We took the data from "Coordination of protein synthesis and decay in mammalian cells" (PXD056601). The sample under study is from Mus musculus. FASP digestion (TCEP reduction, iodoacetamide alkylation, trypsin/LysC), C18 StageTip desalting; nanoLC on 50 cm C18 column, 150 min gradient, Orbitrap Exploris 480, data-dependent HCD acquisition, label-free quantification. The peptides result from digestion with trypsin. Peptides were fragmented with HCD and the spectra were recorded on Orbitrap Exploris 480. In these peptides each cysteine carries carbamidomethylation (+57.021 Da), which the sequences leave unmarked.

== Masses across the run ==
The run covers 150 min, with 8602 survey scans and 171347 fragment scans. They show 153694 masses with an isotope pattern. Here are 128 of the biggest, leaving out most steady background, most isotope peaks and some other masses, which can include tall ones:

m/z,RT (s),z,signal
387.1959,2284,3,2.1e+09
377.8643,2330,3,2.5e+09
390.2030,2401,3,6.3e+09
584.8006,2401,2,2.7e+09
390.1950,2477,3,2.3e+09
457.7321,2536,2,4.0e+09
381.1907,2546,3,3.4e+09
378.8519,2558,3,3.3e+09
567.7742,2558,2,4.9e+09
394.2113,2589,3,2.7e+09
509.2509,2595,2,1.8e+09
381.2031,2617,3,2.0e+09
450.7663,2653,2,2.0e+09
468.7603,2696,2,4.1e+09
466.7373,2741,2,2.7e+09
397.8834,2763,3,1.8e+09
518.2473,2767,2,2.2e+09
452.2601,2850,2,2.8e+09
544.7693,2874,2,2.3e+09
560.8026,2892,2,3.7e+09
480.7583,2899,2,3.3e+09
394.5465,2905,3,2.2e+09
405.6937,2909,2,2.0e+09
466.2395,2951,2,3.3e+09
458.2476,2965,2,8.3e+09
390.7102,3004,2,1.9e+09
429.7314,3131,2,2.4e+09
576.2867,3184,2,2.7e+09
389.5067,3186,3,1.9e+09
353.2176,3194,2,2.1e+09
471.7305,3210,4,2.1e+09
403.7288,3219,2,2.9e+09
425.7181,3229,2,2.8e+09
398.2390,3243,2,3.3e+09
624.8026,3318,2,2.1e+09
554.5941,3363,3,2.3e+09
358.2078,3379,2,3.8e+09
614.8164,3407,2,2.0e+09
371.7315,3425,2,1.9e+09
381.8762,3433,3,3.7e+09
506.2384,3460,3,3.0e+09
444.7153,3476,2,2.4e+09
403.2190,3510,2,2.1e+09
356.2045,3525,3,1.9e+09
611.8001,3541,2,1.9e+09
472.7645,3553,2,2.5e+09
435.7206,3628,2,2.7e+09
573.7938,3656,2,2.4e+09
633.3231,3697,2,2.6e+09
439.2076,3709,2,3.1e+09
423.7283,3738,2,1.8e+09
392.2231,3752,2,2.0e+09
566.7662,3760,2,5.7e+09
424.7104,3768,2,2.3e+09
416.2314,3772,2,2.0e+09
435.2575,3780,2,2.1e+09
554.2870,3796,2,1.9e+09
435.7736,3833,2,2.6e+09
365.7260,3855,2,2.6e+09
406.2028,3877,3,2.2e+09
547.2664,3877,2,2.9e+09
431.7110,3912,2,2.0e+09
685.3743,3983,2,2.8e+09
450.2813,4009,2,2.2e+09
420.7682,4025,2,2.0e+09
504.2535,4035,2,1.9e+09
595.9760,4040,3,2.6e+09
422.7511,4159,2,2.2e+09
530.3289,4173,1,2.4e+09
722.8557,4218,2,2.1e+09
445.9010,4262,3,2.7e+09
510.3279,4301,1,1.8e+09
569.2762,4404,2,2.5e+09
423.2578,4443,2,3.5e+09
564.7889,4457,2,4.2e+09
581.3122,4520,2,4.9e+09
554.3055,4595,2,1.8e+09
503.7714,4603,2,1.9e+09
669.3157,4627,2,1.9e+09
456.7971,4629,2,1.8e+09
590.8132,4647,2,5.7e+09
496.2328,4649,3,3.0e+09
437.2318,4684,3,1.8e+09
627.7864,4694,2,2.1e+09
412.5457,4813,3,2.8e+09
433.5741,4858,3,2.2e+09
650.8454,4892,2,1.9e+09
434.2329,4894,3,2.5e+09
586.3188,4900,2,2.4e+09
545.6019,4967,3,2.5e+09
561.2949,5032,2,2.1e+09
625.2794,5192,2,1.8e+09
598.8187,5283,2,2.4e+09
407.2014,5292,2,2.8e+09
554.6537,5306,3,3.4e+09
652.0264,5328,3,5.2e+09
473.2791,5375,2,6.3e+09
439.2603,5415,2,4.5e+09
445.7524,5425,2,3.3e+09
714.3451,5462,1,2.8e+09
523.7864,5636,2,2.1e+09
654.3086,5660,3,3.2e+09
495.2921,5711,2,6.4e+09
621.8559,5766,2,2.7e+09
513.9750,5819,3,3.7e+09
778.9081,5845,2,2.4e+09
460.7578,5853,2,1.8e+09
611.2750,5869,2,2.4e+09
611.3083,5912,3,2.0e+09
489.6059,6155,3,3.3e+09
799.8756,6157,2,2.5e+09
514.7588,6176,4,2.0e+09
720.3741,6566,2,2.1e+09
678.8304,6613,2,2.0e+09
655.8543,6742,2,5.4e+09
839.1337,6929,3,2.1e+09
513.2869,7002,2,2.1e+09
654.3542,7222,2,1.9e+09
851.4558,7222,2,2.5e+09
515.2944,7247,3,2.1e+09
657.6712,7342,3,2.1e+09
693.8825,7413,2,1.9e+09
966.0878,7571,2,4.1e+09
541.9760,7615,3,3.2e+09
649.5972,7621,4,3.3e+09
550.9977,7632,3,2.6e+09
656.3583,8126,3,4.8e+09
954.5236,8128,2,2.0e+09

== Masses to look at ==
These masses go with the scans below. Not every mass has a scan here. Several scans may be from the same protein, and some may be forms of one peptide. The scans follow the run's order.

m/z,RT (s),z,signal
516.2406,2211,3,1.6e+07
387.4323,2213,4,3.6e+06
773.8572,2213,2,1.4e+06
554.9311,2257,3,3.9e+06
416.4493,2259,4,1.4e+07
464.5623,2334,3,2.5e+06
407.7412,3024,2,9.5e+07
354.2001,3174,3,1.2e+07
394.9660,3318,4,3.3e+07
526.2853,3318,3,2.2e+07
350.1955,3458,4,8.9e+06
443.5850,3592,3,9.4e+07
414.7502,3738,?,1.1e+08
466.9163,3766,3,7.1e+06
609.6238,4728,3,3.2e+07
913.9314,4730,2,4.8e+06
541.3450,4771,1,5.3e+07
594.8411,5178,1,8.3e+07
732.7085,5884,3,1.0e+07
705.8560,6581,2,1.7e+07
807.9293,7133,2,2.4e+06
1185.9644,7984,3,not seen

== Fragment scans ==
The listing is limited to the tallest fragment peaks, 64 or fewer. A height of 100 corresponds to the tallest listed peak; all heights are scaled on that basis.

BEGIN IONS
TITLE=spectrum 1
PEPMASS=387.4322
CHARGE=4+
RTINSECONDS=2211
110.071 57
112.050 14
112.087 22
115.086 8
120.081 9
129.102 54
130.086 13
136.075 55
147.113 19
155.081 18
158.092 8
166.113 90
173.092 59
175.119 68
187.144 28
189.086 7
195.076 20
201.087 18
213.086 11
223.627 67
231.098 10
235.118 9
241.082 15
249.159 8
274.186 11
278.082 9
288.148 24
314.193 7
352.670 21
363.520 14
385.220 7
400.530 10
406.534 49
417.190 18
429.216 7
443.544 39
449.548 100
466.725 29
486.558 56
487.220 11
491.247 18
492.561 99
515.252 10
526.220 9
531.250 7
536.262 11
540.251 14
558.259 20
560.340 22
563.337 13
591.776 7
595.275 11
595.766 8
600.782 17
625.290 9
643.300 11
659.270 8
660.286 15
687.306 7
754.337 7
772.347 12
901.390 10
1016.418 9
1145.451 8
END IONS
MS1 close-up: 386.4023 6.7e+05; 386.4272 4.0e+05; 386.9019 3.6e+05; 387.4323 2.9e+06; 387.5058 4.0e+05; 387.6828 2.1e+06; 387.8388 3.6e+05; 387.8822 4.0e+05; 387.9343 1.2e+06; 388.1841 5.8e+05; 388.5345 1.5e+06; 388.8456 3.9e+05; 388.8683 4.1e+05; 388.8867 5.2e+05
Candidates, best first:
1. AEEERVEEEDRR, probability 99%
Protein: Band 4.1-like protein 3 (Epb41l3, Q9WV92)
Identified fragments:
449.55	y(10)+++
492.56	y(11)+++
166.11	y(2)++
175.12	y(1)
223.63	y(3)++
173.09	a(2)
406.53	y(9)+++
466.73	y(7)++
288.15	y(4)++
112.09	imm. R-NH3
352.67	y(5)++
558.26	y(4)-NH3
417.19	y(6)++
201.09	b(2)
600.78	y(9)-NH3++
363.52	y(8)+++
536.26	y(8)-NH3++
158.09	y(1)-NH3
385.22	int ERV
429.22	y(3)-NH3
687.31	y(5)-NH3
314.19	y(2)-NH3

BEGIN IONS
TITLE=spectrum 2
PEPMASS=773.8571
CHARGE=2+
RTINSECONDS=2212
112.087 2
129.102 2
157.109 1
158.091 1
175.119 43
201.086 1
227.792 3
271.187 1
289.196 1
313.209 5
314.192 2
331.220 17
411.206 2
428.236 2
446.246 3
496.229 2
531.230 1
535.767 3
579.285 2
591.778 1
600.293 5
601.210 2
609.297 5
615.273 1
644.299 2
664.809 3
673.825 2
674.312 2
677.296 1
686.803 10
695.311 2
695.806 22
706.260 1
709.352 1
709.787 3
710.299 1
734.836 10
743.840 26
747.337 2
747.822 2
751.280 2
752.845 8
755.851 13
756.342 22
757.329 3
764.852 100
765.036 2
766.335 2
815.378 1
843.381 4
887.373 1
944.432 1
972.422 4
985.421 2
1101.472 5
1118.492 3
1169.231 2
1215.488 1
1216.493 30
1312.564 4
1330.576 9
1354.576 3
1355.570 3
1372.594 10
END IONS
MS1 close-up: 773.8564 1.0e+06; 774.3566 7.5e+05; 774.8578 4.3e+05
Candidates, best first:
1. AEEERVEEEDRR, probability 99%
Protein: Band 4.1-like protein 3 (Epb41l3, Q9WV92)
Identified fragments:
764.85	parent-H2O++
175.12	y(1)
1216.49	b(10)
331.22	y(2)
686.80	b(11)++
1372.59	b(11)
609.30	y(9)++
600.29	y(9)-H2O++
1101.47	b(9)
313.21	y(2)-H2O
972.42	b(8)
843.38	b(7)
1355.57	b(11)-NH3
664.81	y(10)-H2O++
535.77	y(8)-H2O++
1354.58	b(11)-H2O
446.25	y(3)
673.83	y(10)++
314.19	y(2)-NH3
112.09	imm. R-NH3
428.24	y(3)-H2O
158.09	y(1)-NH3
944.43	a(8)
615.27	b(5)
157.11	y(1)-H2O
201.09	b(2)

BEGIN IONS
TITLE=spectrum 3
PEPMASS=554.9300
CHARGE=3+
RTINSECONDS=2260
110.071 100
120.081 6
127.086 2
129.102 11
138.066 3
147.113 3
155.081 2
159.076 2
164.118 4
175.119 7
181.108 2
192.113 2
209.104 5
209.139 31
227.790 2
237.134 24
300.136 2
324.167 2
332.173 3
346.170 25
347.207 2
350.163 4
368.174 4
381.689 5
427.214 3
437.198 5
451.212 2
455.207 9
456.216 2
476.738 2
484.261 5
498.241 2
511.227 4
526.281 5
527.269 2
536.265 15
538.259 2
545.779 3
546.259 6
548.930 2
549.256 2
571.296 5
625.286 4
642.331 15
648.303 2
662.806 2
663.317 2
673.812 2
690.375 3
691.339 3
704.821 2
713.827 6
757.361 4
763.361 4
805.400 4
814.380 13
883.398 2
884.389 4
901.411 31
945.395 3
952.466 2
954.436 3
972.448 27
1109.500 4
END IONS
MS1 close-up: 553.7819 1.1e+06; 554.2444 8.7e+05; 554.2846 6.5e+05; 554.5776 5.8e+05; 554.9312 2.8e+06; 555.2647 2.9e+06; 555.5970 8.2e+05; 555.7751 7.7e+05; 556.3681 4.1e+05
Candidates, best first:
1. HVMSVHASGDASHTAR, probability 99%
Protein: Band 4.1-like protein 3 (Epb41l3, Q9WV92)
Identified fragments:
110.07	imm. H
901.41	y(9)
209.14	a(2)
972.45	y(10)
346.17	b(6)++
237.13	b(2)
642.33	y(6)
536.27	b(5)-H2O
814.38	y(8)
455.21	b(4)
175.12	y(1)
713.83	y(14)++
209.10	int HA
571.30	y(5)
381.69	b(7)++
484.26	y(4)
437.20	b(4)-H2O
1109.50	y(11)
350.16	b(3)-H2O
368.17	b(3)
757.36	y(7)
884.39	y(9)-NH3
511.23	b(10)++
763.36	y(15)++
954.44	y(10)-H2O
427.21	a(4)
691.34	b(6)
451.21	y(9)++
548.93	parent-H2O+++
549.26	parent-NH3+++
324.17	int SVH
704.82	y(14)-H2O++
648.30	y(13)++
883.40	y(9)-H2O
159.08	int AS
181.11	int HA-CO
347.21	y(3)

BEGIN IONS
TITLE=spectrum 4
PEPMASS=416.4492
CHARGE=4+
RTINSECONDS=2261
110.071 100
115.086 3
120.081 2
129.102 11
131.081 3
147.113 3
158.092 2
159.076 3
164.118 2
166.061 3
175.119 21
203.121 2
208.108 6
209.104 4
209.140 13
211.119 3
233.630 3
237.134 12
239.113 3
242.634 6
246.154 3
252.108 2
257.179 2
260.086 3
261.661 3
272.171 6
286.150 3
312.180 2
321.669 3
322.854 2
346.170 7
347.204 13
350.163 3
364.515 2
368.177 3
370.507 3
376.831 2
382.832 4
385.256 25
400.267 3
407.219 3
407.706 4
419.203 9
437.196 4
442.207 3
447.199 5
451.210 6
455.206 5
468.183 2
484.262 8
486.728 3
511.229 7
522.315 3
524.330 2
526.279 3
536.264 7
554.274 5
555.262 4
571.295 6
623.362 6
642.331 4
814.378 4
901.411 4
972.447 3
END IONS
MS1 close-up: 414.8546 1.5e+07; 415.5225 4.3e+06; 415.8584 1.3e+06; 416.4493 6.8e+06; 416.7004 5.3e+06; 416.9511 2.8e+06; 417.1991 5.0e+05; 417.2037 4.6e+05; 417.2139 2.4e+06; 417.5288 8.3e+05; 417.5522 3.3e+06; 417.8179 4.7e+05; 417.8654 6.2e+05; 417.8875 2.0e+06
Same neutral mass as scan 3, in a different charge state and at about the same time. Recurring here: scan 3's y(3), y(4), y(5), y(6), y(8), y(9), y(9)++ and y(10).
Candidates, best first:
1. HVMSVHASGDASHTAR, probability 99%
Protein: Band 4.1-like protein 3 (Epb41l3, Q9WV92)
Identified fragments:
110.07	imm. H
175.12	y(1)
347.20	y(3)
209.14	a(2)
237.13	b(2)
484.26	y(4)
536.26	b(5)-H2O
346.17	b(6)++
511.23	b(10)++
242.63	y(4)++
451.21	y(9)++
571.30	y(5)
554.27	b(5)
455.21	b(4)
437.20	b(4)-H2O
555.26	y(11)++
209.10	int HA
901.41	y(9)
814.38	y(8)
642.33	y(6)
370.51	y(11)+++
211.12	int HT-CO
486.73	y(10)++
321.67	y(6)++
350.16	b(3)-H2O
159.08	int AS
442.21	y(9)-H2O++
233.63	y(4)-H2O++
246.15	y(2)
286.15	y(5)++
131.08	int AS-CO
972.45	y(10)
368.18	b(3)
260.09	int SGD
239.11	int HT
526.28	a(5)
158.09	y(1)-NH3

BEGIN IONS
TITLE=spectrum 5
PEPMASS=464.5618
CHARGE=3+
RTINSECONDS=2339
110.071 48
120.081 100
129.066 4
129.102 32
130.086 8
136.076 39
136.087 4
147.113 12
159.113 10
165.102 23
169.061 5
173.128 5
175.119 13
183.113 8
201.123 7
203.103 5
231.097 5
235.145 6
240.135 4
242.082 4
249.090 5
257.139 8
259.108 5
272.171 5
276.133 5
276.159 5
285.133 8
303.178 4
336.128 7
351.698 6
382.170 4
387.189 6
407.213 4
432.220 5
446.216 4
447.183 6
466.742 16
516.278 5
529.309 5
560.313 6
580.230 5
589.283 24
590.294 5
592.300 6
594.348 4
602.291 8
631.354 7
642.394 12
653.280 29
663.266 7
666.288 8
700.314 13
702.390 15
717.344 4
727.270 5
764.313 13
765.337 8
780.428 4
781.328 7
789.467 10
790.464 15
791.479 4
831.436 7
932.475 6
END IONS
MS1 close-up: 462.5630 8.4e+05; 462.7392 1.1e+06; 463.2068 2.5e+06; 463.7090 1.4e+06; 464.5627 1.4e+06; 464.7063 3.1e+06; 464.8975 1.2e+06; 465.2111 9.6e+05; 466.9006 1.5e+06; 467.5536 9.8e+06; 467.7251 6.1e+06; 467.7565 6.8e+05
Candidates, best first:
1. EGSSVTEAAKEQR, probability 90%
Protein: Band 4.1-like protein 3 (Epb41l3, Q9WV92)
Identified fragments:
466.74	y(8)++
702.39	y(6)
175.12	y(1)
631.35	y(5)
831.44	y(7)
351.70	y(6)++
560.31	y(4)
932.48	y(8)
516.28	y(9)++
432.22	y(3)
169.06	b(2)-H2O
303.18	y(2)
407.21	y(7)-H2O++

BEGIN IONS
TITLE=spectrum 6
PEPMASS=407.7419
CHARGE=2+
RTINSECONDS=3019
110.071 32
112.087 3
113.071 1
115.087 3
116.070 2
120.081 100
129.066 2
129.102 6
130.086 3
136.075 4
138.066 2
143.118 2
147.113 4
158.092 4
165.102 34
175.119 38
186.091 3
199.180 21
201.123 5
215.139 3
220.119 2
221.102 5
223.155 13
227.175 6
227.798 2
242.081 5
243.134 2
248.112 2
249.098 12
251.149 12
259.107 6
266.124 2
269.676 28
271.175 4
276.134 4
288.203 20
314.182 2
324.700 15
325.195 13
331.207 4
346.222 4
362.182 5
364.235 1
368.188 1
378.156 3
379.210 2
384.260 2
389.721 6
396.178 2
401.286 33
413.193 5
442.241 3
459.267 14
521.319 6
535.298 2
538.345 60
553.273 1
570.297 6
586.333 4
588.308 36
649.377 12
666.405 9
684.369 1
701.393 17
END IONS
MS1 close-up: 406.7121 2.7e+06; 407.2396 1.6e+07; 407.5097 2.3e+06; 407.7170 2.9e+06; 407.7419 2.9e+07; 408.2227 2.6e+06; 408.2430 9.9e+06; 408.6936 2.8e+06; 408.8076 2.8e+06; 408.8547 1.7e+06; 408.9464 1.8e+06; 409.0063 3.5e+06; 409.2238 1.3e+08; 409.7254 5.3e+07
Candidates, best first:
1. LLEQGVR, probability 99%
Protein: DNA polymerase delta catalytic subunit (Pold1, P52431)
Identified fragments:
175.12	y(1)
588.31	y(5)
199.18	a(2)
701.39	y(6)
459.27	y(4)
570.30	y(5)-H2O
227.18	b(2)
158.09	y(1)-NH3
331.21	y(3)
442.24	y(4)-NH3
112.09	imm. R-NH3
314.18	y(3)-NH3
684.37	y(6)-NH3

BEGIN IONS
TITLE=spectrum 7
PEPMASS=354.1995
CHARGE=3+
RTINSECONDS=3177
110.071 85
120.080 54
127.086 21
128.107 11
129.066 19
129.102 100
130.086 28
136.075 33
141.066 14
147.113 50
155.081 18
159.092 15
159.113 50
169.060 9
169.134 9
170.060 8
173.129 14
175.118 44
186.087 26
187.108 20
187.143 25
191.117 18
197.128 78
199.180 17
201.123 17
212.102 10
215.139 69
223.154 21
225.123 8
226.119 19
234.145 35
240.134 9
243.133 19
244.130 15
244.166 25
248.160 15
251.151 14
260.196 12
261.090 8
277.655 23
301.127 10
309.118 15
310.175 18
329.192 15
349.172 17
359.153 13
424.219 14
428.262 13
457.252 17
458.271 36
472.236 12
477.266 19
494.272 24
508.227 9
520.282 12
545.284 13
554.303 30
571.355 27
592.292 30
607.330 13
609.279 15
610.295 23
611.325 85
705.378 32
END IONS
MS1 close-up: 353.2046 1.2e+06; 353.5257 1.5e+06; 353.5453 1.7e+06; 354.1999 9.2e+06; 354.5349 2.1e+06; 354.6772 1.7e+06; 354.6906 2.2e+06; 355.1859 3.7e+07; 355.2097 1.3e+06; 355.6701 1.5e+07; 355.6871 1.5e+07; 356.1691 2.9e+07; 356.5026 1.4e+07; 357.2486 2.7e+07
Candidates, best first:
1. LEIIDKDSK, probability 99%
Protein: Mitochondrial disaggregase (Clpb, Q60649)
Identified fragments:
129.10	y(1)-H2O
215.14	a(2)
147.11	y(1)
234.15	y(2)
705.38	y(6)
592.29	y(5)
130.09	y(1)-NH3
477.27	y(4)
243.13	b(2)
349.17	y(3)
225.12	b(2)-H2O

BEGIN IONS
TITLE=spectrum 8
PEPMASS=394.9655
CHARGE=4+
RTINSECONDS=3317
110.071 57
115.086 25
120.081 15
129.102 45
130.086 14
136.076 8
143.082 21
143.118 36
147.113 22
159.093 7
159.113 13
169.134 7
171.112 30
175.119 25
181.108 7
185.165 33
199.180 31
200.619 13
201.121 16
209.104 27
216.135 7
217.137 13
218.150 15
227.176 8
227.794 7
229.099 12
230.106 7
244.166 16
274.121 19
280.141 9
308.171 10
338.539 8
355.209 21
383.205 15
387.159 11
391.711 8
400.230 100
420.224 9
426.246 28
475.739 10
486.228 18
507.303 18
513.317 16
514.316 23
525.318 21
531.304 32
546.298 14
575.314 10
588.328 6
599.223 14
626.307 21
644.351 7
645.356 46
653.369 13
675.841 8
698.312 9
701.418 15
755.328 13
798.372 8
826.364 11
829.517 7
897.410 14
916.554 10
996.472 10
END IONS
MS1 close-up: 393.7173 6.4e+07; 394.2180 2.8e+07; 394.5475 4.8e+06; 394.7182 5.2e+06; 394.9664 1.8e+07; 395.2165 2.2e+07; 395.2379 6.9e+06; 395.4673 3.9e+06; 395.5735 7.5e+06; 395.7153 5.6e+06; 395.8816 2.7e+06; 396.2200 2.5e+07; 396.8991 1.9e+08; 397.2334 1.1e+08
Candidates, best first:
1. ILVDRDPDGAVAHAK, probability 99%
Protein: DNA polymerase delta catalytic subunit (Pold1, P52431)
Identified fragments:
110.07	imm. H
129.10	y(1)-H2O
199.18	a(2)
426.25	y(4)
147.11	y(1)
355.21	y(3)
626.31	y(12)++
525.32	y(5)
486.23	int VDRD
201.12	y(2)-NH3
218.15	y(2)
130.09	y(1)-NH3
653.37	y(7)
308.17	int VAH
280.14	int AHA
675.84	y(13)++
227.18	b(2)
Likely co-fragmented peptide: AAMLPGAR, 2+, precursor 393.72. Ions: b(2) 143.08, y(1) 175.12, b(3) 274.12, y(4) 400.23, y(5) 513.32, y(6) 644.35

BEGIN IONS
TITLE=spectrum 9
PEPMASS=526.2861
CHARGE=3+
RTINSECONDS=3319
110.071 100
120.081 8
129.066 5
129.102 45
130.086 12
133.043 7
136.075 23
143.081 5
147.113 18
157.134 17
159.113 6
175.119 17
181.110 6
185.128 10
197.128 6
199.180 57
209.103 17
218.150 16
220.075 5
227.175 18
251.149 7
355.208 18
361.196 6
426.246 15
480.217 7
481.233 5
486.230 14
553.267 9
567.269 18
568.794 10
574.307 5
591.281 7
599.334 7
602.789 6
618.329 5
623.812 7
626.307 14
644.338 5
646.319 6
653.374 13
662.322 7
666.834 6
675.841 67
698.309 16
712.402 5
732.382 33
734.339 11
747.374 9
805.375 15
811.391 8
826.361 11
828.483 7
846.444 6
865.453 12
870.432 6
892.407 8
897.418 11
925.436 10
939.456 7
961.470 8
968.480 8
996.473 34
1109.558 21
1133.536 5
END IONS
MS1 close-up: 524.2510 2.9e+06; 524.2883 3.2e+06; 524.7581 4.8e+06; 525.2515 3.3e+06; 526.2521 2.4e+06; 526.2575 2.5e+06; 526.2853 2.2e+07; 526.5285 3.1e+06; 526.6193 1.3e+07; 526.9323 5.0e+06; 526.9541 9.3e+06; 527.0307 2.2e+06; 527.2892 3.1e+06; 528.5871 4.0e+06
The same neutral mass as scan 8, in a different charge state and at about the same time. The peaks in common include that scan's b(2), y(1), y(2), y(3), y(4), y(7), y(12)++ and y(13)++.
Candidates, best first:
1. ILVDRDPDGAVAHAK, probability 99%
Protein: DNA polymerase delta catalytic subunit (Pold1, P52431)
Identified fragments:
110.07	imm. H
675.84	y(13)++
199.18	a(2)
129.10	y(1)-H2O
732.38	y(14)++
227.18	b(2)
355.21	y(3)
147.11	y(1)
209.10	int AH
218.15	y(2)
426.25	y(4)
626.31	y(12)++
486.23	int VDRD
653.37	y(7)
865.45	y(9)
130.09	y(1)-NH3
568.79	y(11)++
666.83	y(13)-H2O++
181.11	int AH-CO
712.40	b(6)
129.07	int GA
Likely co-fragmented peptide: ALAAAGYDVEKNNSR, 3+, precursor 526.93. Ions: y(1) 175.12, b(2) 185.13, y(5) 618.33, y(6) 747.37, y(7) 846.44, y(8) 961.47

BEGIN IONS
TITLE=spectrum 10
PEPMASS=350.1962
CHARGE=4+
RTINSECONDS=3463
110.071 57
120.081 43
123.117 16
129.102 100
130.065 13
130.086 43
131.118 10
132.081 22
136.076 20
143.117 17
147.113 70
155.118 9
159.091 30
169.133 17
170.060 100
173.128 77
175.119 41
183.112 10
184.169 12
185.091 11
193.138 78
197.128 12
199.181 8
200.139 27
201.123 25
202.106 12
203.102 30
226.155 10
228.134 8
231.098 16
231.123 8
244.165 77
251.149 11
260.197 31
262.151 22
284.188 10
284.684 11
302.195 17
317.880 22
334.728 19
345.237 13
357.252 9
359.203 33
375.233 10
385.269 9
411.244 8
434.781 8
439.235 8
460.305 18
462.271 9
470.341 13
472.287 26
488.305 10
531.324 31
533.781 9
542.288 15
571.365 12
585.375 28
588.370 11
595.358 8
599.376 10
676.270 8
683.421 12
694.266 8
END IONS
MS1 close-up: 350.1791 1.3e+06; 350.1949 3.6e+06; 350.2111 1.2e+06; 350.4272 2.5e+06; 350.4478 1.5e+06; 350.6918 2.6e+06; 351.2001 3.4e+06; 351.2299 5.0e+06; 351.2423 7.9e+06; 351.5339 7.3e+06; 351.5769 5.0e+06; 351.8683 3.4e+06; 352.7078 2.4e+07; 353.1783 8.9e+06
Candidates, best first:
1. ITVEDSDKHLLK, probability 60%
Protein: Mitochondrial disaggregase (Clpb, Q60649), if the peptide is right
Identified fragments:
129.10	y(1)-H2O
147.11	y(1)
110.07	imm. H
130.09	y(1)-NH3
260.20	y(2)
197.13	b(2)-H2O
533.78	y(9)-H2O++

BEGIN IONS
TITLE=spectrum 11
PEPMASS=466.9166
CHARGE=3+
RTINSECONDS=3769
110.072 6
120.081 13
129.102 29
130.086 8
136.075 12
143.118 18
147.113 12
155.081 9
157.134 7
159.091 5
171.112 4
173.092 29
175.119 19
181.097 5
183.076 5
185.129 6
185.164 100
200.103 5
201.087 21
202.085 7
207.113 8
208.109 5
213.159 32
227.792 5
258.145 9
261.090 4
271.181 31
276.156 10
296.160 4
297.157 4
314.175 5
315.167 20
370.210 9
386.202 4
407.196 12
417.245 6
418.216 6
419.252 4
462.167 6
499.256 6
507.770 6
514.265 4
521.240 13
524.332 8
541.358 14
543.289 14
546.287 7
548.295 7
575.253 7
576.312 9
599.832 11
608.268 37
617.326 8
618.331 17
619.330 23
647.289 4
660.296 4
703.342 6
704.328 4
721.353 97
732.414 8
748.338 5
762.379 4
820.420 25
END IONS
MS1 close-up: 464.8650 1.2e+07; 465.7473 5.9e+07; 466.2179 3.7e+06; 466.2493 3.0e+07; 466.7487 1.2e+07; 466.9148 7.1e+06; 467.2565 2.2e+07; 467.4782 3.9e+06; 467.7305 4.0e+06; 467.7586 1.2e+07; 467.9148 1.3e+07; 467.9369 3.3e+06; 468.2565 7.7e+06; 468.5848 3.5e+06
Candidates, best first:
1. AELAQETDPLRR, probability 90%
Protein: DNA polymerase delta catalytic subunit (Pold1, P52431)
Identified fragments:
271.18	y(4)++
173.09	a(2)
201.09	b(2)
175.12	y(1)
541.36	y(4)
543.29	y(9)++
599.83	y(10)++
370.21	y(6)-H2O++
524.33	y(4)-NH3
499.26	y(8)-NH3++
507.77	y(8)++
314.18	b(3)
183.08	b(2)-H2O
296.16	b(3)-H2O

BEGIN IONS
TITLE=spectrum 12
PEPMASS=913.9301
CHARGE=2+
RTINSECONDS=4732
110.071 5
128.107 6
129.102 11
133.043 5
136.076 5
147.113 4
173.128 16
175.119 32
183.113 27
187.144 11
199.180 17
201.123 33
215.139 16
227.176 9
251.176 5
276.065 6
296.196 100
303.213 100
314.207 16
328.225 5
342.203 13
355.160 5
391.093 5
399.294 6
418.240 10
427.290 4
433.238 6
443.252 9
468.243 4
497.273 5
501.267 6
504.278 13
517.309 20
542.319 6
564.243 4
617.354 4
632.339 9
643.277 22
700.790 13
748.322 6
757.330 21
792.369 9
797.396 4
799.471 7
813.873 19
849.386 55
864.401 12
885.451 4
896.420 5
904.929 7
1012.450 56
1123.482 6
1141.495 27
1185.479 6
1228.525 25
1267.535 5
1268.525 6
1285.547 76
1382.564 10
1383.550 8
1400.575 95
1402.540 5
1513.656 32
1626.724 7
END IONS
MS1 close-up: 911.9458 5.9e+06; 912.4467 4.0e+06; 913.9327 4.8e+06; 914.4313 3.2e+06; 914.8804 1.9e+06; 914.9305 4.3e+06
Candidates, best first:
1. VTLLDGSEYGCDVDKR, probability 99%
Protein: Band 4.1-like protein 3 (Epb41l3, Q9WV92)
Identified fragments:
303.21	y(2)
296.20	b(3)-H2O
1400.58	y(12)
1285.55	y(11)
1012.45	y(8)
849.39	y(7)
201.12	b(2)
1513.66	y(13)
175.12	y(1)
183.11	b(2)-H2O
1141.50	y(9)
1228.53	y(10)
643.28	y(11)++
757.33	y(13)++
517.31	y(4)
813.87	y(14)++
199.18	int LL-CO
215.14	int TL
314.21	b(3)
173.13	a(2)
700.79	y(12)++
342.20	int LLD
864.40	y(15)++
187.14	int TL-CO
418.24	y(3)
1382.56	y(12)-H2O
227.18	int LL
792.37	y(6)
632.34	y(5)
443.25	int TLLD
1383.55	y(12)-NH3
904.93	parent-H2O++
748.32	y(13)-H2O++
276.07	int CD
399.29	a(4)
1123.48	y(9)-H2O
542.32	b(5)
1268.53	y(11)-NH3
136.08	imm. Y
133.04	imm. C(cam)
328.23	int TLL
1267.54	y(11)-H2O
427.29	b(4)
797.40	b(8)-H2O

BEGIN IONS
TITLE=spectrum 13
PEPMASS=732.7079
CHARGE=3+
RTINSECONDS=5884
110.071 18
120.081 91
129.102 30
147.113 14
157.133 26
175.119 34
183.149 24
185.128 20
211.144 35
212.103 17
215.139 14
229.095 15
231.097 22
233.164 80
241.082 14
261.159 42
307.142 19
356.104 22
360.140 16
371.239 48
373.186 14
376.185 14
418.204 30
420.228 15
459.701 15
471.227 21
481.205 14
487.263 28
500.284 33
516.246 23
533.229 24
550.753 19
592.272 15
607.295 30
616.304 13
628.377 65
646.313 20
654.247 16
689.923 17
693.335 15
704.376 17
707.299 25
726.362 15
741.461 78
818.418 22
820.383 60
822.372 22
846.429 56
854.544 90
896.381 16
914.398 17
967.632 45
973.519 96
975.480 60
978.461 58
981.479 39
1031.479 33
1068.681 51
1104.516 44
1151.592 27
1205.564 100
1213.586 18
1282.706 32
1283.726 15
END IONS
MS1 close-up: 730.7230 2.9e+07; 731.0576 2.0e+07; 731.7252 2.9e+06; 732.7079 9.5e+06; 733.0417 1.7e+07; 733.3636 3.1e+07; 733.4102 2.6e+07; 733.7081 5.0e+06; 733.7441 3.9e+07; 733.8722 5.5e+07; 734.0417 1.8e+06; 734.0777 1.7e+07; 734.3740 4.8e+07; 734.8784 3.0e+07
Candidates, best first:
1. QEDAPMIEPLVPEEKLETK, probability 60%
Protein: a variant or close relative of Band 4.1-like protein 3 (Epb41l3, Q9WV92), if the peptide is right
Identified fragments:
973.52	y(8)
129.10	y(1)-H2O
487.26	y(8)++
914.40	b(8)
896.38	b(8)-H2O
241.08	b(2)-NH3
147.11	y(1)
Likely co-fragmented peptide: IPEHDLDPNVTIILKEPVR, 3+, precursor 733.41. Ions: y(1) 175.12, b(2) 211.14, y(3) 371.24, y(4) 500.28, b(5) 592.27, y(5) 628.38, y(6) 741.46, b(7) 820.38, y(7) 854.54, y(8) 967.63, b(9) 1031.48, y(9) 1068.68

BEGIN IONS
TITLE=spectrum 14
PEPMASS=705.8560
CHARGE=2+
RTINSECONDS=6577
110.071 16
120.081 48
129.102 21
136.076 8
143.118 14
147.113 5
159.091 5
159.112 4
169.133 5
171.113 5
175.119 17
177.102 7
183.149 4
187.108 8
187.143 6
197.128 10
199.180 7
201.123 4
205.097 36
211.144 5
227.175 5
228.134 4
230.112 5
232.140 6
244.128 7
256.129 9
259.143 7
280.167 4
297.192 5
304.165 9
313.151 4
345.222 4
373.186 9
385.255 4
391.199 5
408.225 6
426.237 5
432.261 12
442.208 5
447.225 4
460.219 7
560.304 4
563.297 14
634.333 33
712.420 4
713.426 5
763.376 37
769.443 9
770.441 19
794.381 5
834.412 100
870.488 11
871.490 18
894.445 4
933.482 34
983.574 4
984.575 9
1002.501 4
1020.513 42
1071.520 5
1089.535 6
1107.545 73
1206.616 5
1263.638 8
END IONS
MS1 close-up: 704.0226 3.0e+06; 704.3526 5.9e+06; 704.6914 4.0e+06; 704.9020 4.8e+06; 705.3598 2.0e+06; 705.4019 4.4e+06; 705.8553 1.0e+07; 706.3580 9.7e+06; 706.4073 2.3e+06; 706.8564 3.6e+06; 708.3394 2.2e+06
Candidates, best first:
1. FGVSSVAEAMSLGR, probability 99%
Protein: DNA polymerase delta catalytic subunit (Pold1, P52431)
Identified fragments:
834.41	y(8)
1107.55	y(11)
120.08	imm. F
1020.51	y(10)
763.38	y(7)
205.10	b(2)
933.48	y(9)
634.33	y(6)
175.12	y(1)
143.12	int VA-CO
563.30	y(5)
304.17	b(3)
373.19	b(4)-H2O
187.11	int VS
1263.64	y(13)
177.10	a(2)
460.22	b(5)-H2O
244.13	int GVS
1089.54	y(11)-H2O
232.14	y(2)
1206.62	y(12)
391.20	b(4)
171.11	int VA
201.12	int SL
1002.50	y(10)-H2O
159.11	int VS-CO
345.22	y(3)

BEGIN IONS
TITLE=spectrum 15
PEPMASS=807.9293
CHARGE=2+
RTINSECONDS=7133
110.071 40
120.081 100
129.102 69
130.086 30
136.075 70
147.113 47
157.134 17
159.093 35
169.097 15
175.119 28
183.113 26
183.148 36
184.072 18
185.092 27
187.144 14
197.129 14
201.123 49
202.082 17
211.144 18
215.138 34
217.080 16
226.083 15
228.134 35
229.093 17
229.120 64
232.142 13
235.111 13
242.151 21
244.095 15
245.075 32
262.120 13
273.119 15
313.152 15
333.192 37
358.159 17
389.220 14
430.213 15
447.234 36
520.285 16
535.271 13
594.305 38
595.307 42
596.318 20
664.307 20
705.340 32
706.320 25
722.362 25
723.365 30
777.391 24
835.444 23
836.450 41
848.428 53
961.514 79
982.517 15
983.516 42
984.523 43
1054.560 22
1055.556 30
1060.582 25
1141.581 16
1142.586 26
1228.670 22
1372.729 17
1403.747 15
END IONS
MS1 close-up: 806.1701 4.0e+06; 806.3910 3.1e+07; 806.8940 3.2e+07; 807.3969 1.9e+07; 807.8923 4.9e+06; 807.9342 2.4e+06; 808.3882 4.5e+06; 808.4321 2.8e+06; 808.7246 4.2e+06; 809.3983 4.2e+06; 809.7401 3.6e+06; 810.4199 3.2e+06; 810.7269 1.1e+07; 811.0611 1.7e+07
Candidates, best first:
1. ELSGPAVLAIELCSR, probability 99%
Protein: DNA polymerase delta catalytic subunit (Pold1, P52431)
Identified fragments:
961.51	y(8)
848.43	y(7)
215.14	a(2)
175.12	y(1)
1060.58	y(9)
777.39	y(6)
1228.67	y(11)
664.31	y(5)
1372.73	y(13)
Likely co-fragmented peptide: LDENSAFLQFNWK, 2+, precursor 806.39. Ions: y(1) 147.11, b(2) 229.12, y(2) 333.19, b(3) 358.16, y(3) 447.23, y(4) 594.31, y(5) 722.36, y(6) 835.44, y(7) 982.52

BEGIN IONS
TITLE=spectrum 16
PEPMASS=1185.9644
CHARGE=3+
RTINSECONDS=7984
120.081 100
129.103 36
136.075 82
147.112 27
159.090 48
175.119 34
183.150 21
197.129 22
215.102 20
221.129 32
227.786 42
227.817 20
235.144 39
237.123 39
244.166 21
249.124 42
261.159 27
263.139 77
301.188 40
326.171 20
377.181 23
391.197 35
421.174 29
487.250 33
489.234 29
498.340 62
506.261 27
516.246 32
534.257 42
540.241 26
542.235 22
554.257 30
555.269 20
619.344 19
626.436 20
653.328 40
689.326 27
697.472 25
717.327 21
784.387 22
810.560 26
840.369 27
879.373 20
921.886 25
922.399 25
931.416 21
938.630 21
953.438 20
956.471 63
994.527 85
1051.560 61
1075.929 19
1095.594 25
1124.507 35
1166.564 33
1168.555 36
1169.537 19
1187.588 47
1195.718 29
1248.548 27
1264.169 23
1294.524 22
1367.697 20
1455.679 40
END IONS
Candidates, best first:
1. SEDPLFVLEHSLPIDTQYYLEQQLAKPLLR, probability 90%
Protein: DNA polymerase delta catalytic subunit (Pold1, P52431)
Identified fragments:
120.08	imm. F
136.08	imm. Y
498.34	y(4)
534.26	int YLEQ
175.12	y(1)
1195.72	y(10)
689.33	b(6)
810.56	y(7)
697.47	y(6)
542.24	b(5)
938.63	y(8)
626.44	y(5)
326.17	int DPL
1367.70	b(12)

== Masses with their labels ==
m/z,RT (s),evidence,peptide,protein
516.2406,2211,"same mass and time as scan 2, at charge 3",AEEERVEEEDRR,Epb41l3
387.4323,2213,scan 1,AEEERVEEEDRR,Epb41l3
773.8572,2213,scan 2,AEEERVEEEDRR,Epb41l3
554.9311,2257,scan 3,HVMSVHASGDASHTAR,Epb41l3
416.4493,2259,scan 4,HVMSVHASGDASHTAR,Epb41l3
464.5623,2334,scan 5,EGSSVTEAAKEQR,Epb41l3
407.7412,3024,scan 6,LLEQGVR,Pold1
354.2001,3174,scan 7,LEIIDKDSK,Clpb
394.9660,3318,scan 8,ILVDRDPDGAVAHAK,Pold1
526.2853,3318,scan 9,ILVDRDPDGAVAHAK,Pold1
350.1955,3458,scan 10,ITVEDSDKHLLK (uncertain),"Clpb, if the peptide is right"
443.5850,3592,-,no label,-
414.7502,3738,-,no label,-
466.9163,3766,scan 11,AELAQETDPLRR,Pold1
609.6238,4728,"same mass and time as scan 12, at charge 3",VTLLDGSEYGCDVDKR,Epb41l3
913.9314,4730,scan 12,VTLLDGSEYGCDVDKR,Epb41l3
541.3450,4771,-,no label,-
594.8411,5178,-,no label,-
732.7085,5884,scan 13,QEDAPMIEPLVPEEKLETK (uncertain),"a variant or close relative of Epb41l3, if the peptide is right"
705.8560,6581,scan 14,FGVSSVAEAMSLGR,Pold1
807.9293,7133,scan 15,ELSGPAVLAIELCSR,Pold1
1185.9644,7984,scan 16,SEDPLFVLEHSLPIDTQYYLEQQLAKPLLR,Pold1

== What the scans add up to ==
- Scans 1, 2, 3, 4, 5 and 12: 4 peptides of Band 4.1-like protein 3 (Epb41l3, Q9WV92). These scans cover residues 122-137, 500-511, 701-716 and 737-749 of its 929 residues. Scan 13 may belong here too.
- Scans 6, 8, 9, 11, 14, 15 and 16: 6 peptides of DNA polymerase delta catalytic subunit (Pold1, P52431). These scans cover residues 179-193, 224-230, 670-681, 761-774, 849-863 and 937-966 of its 1105 residues.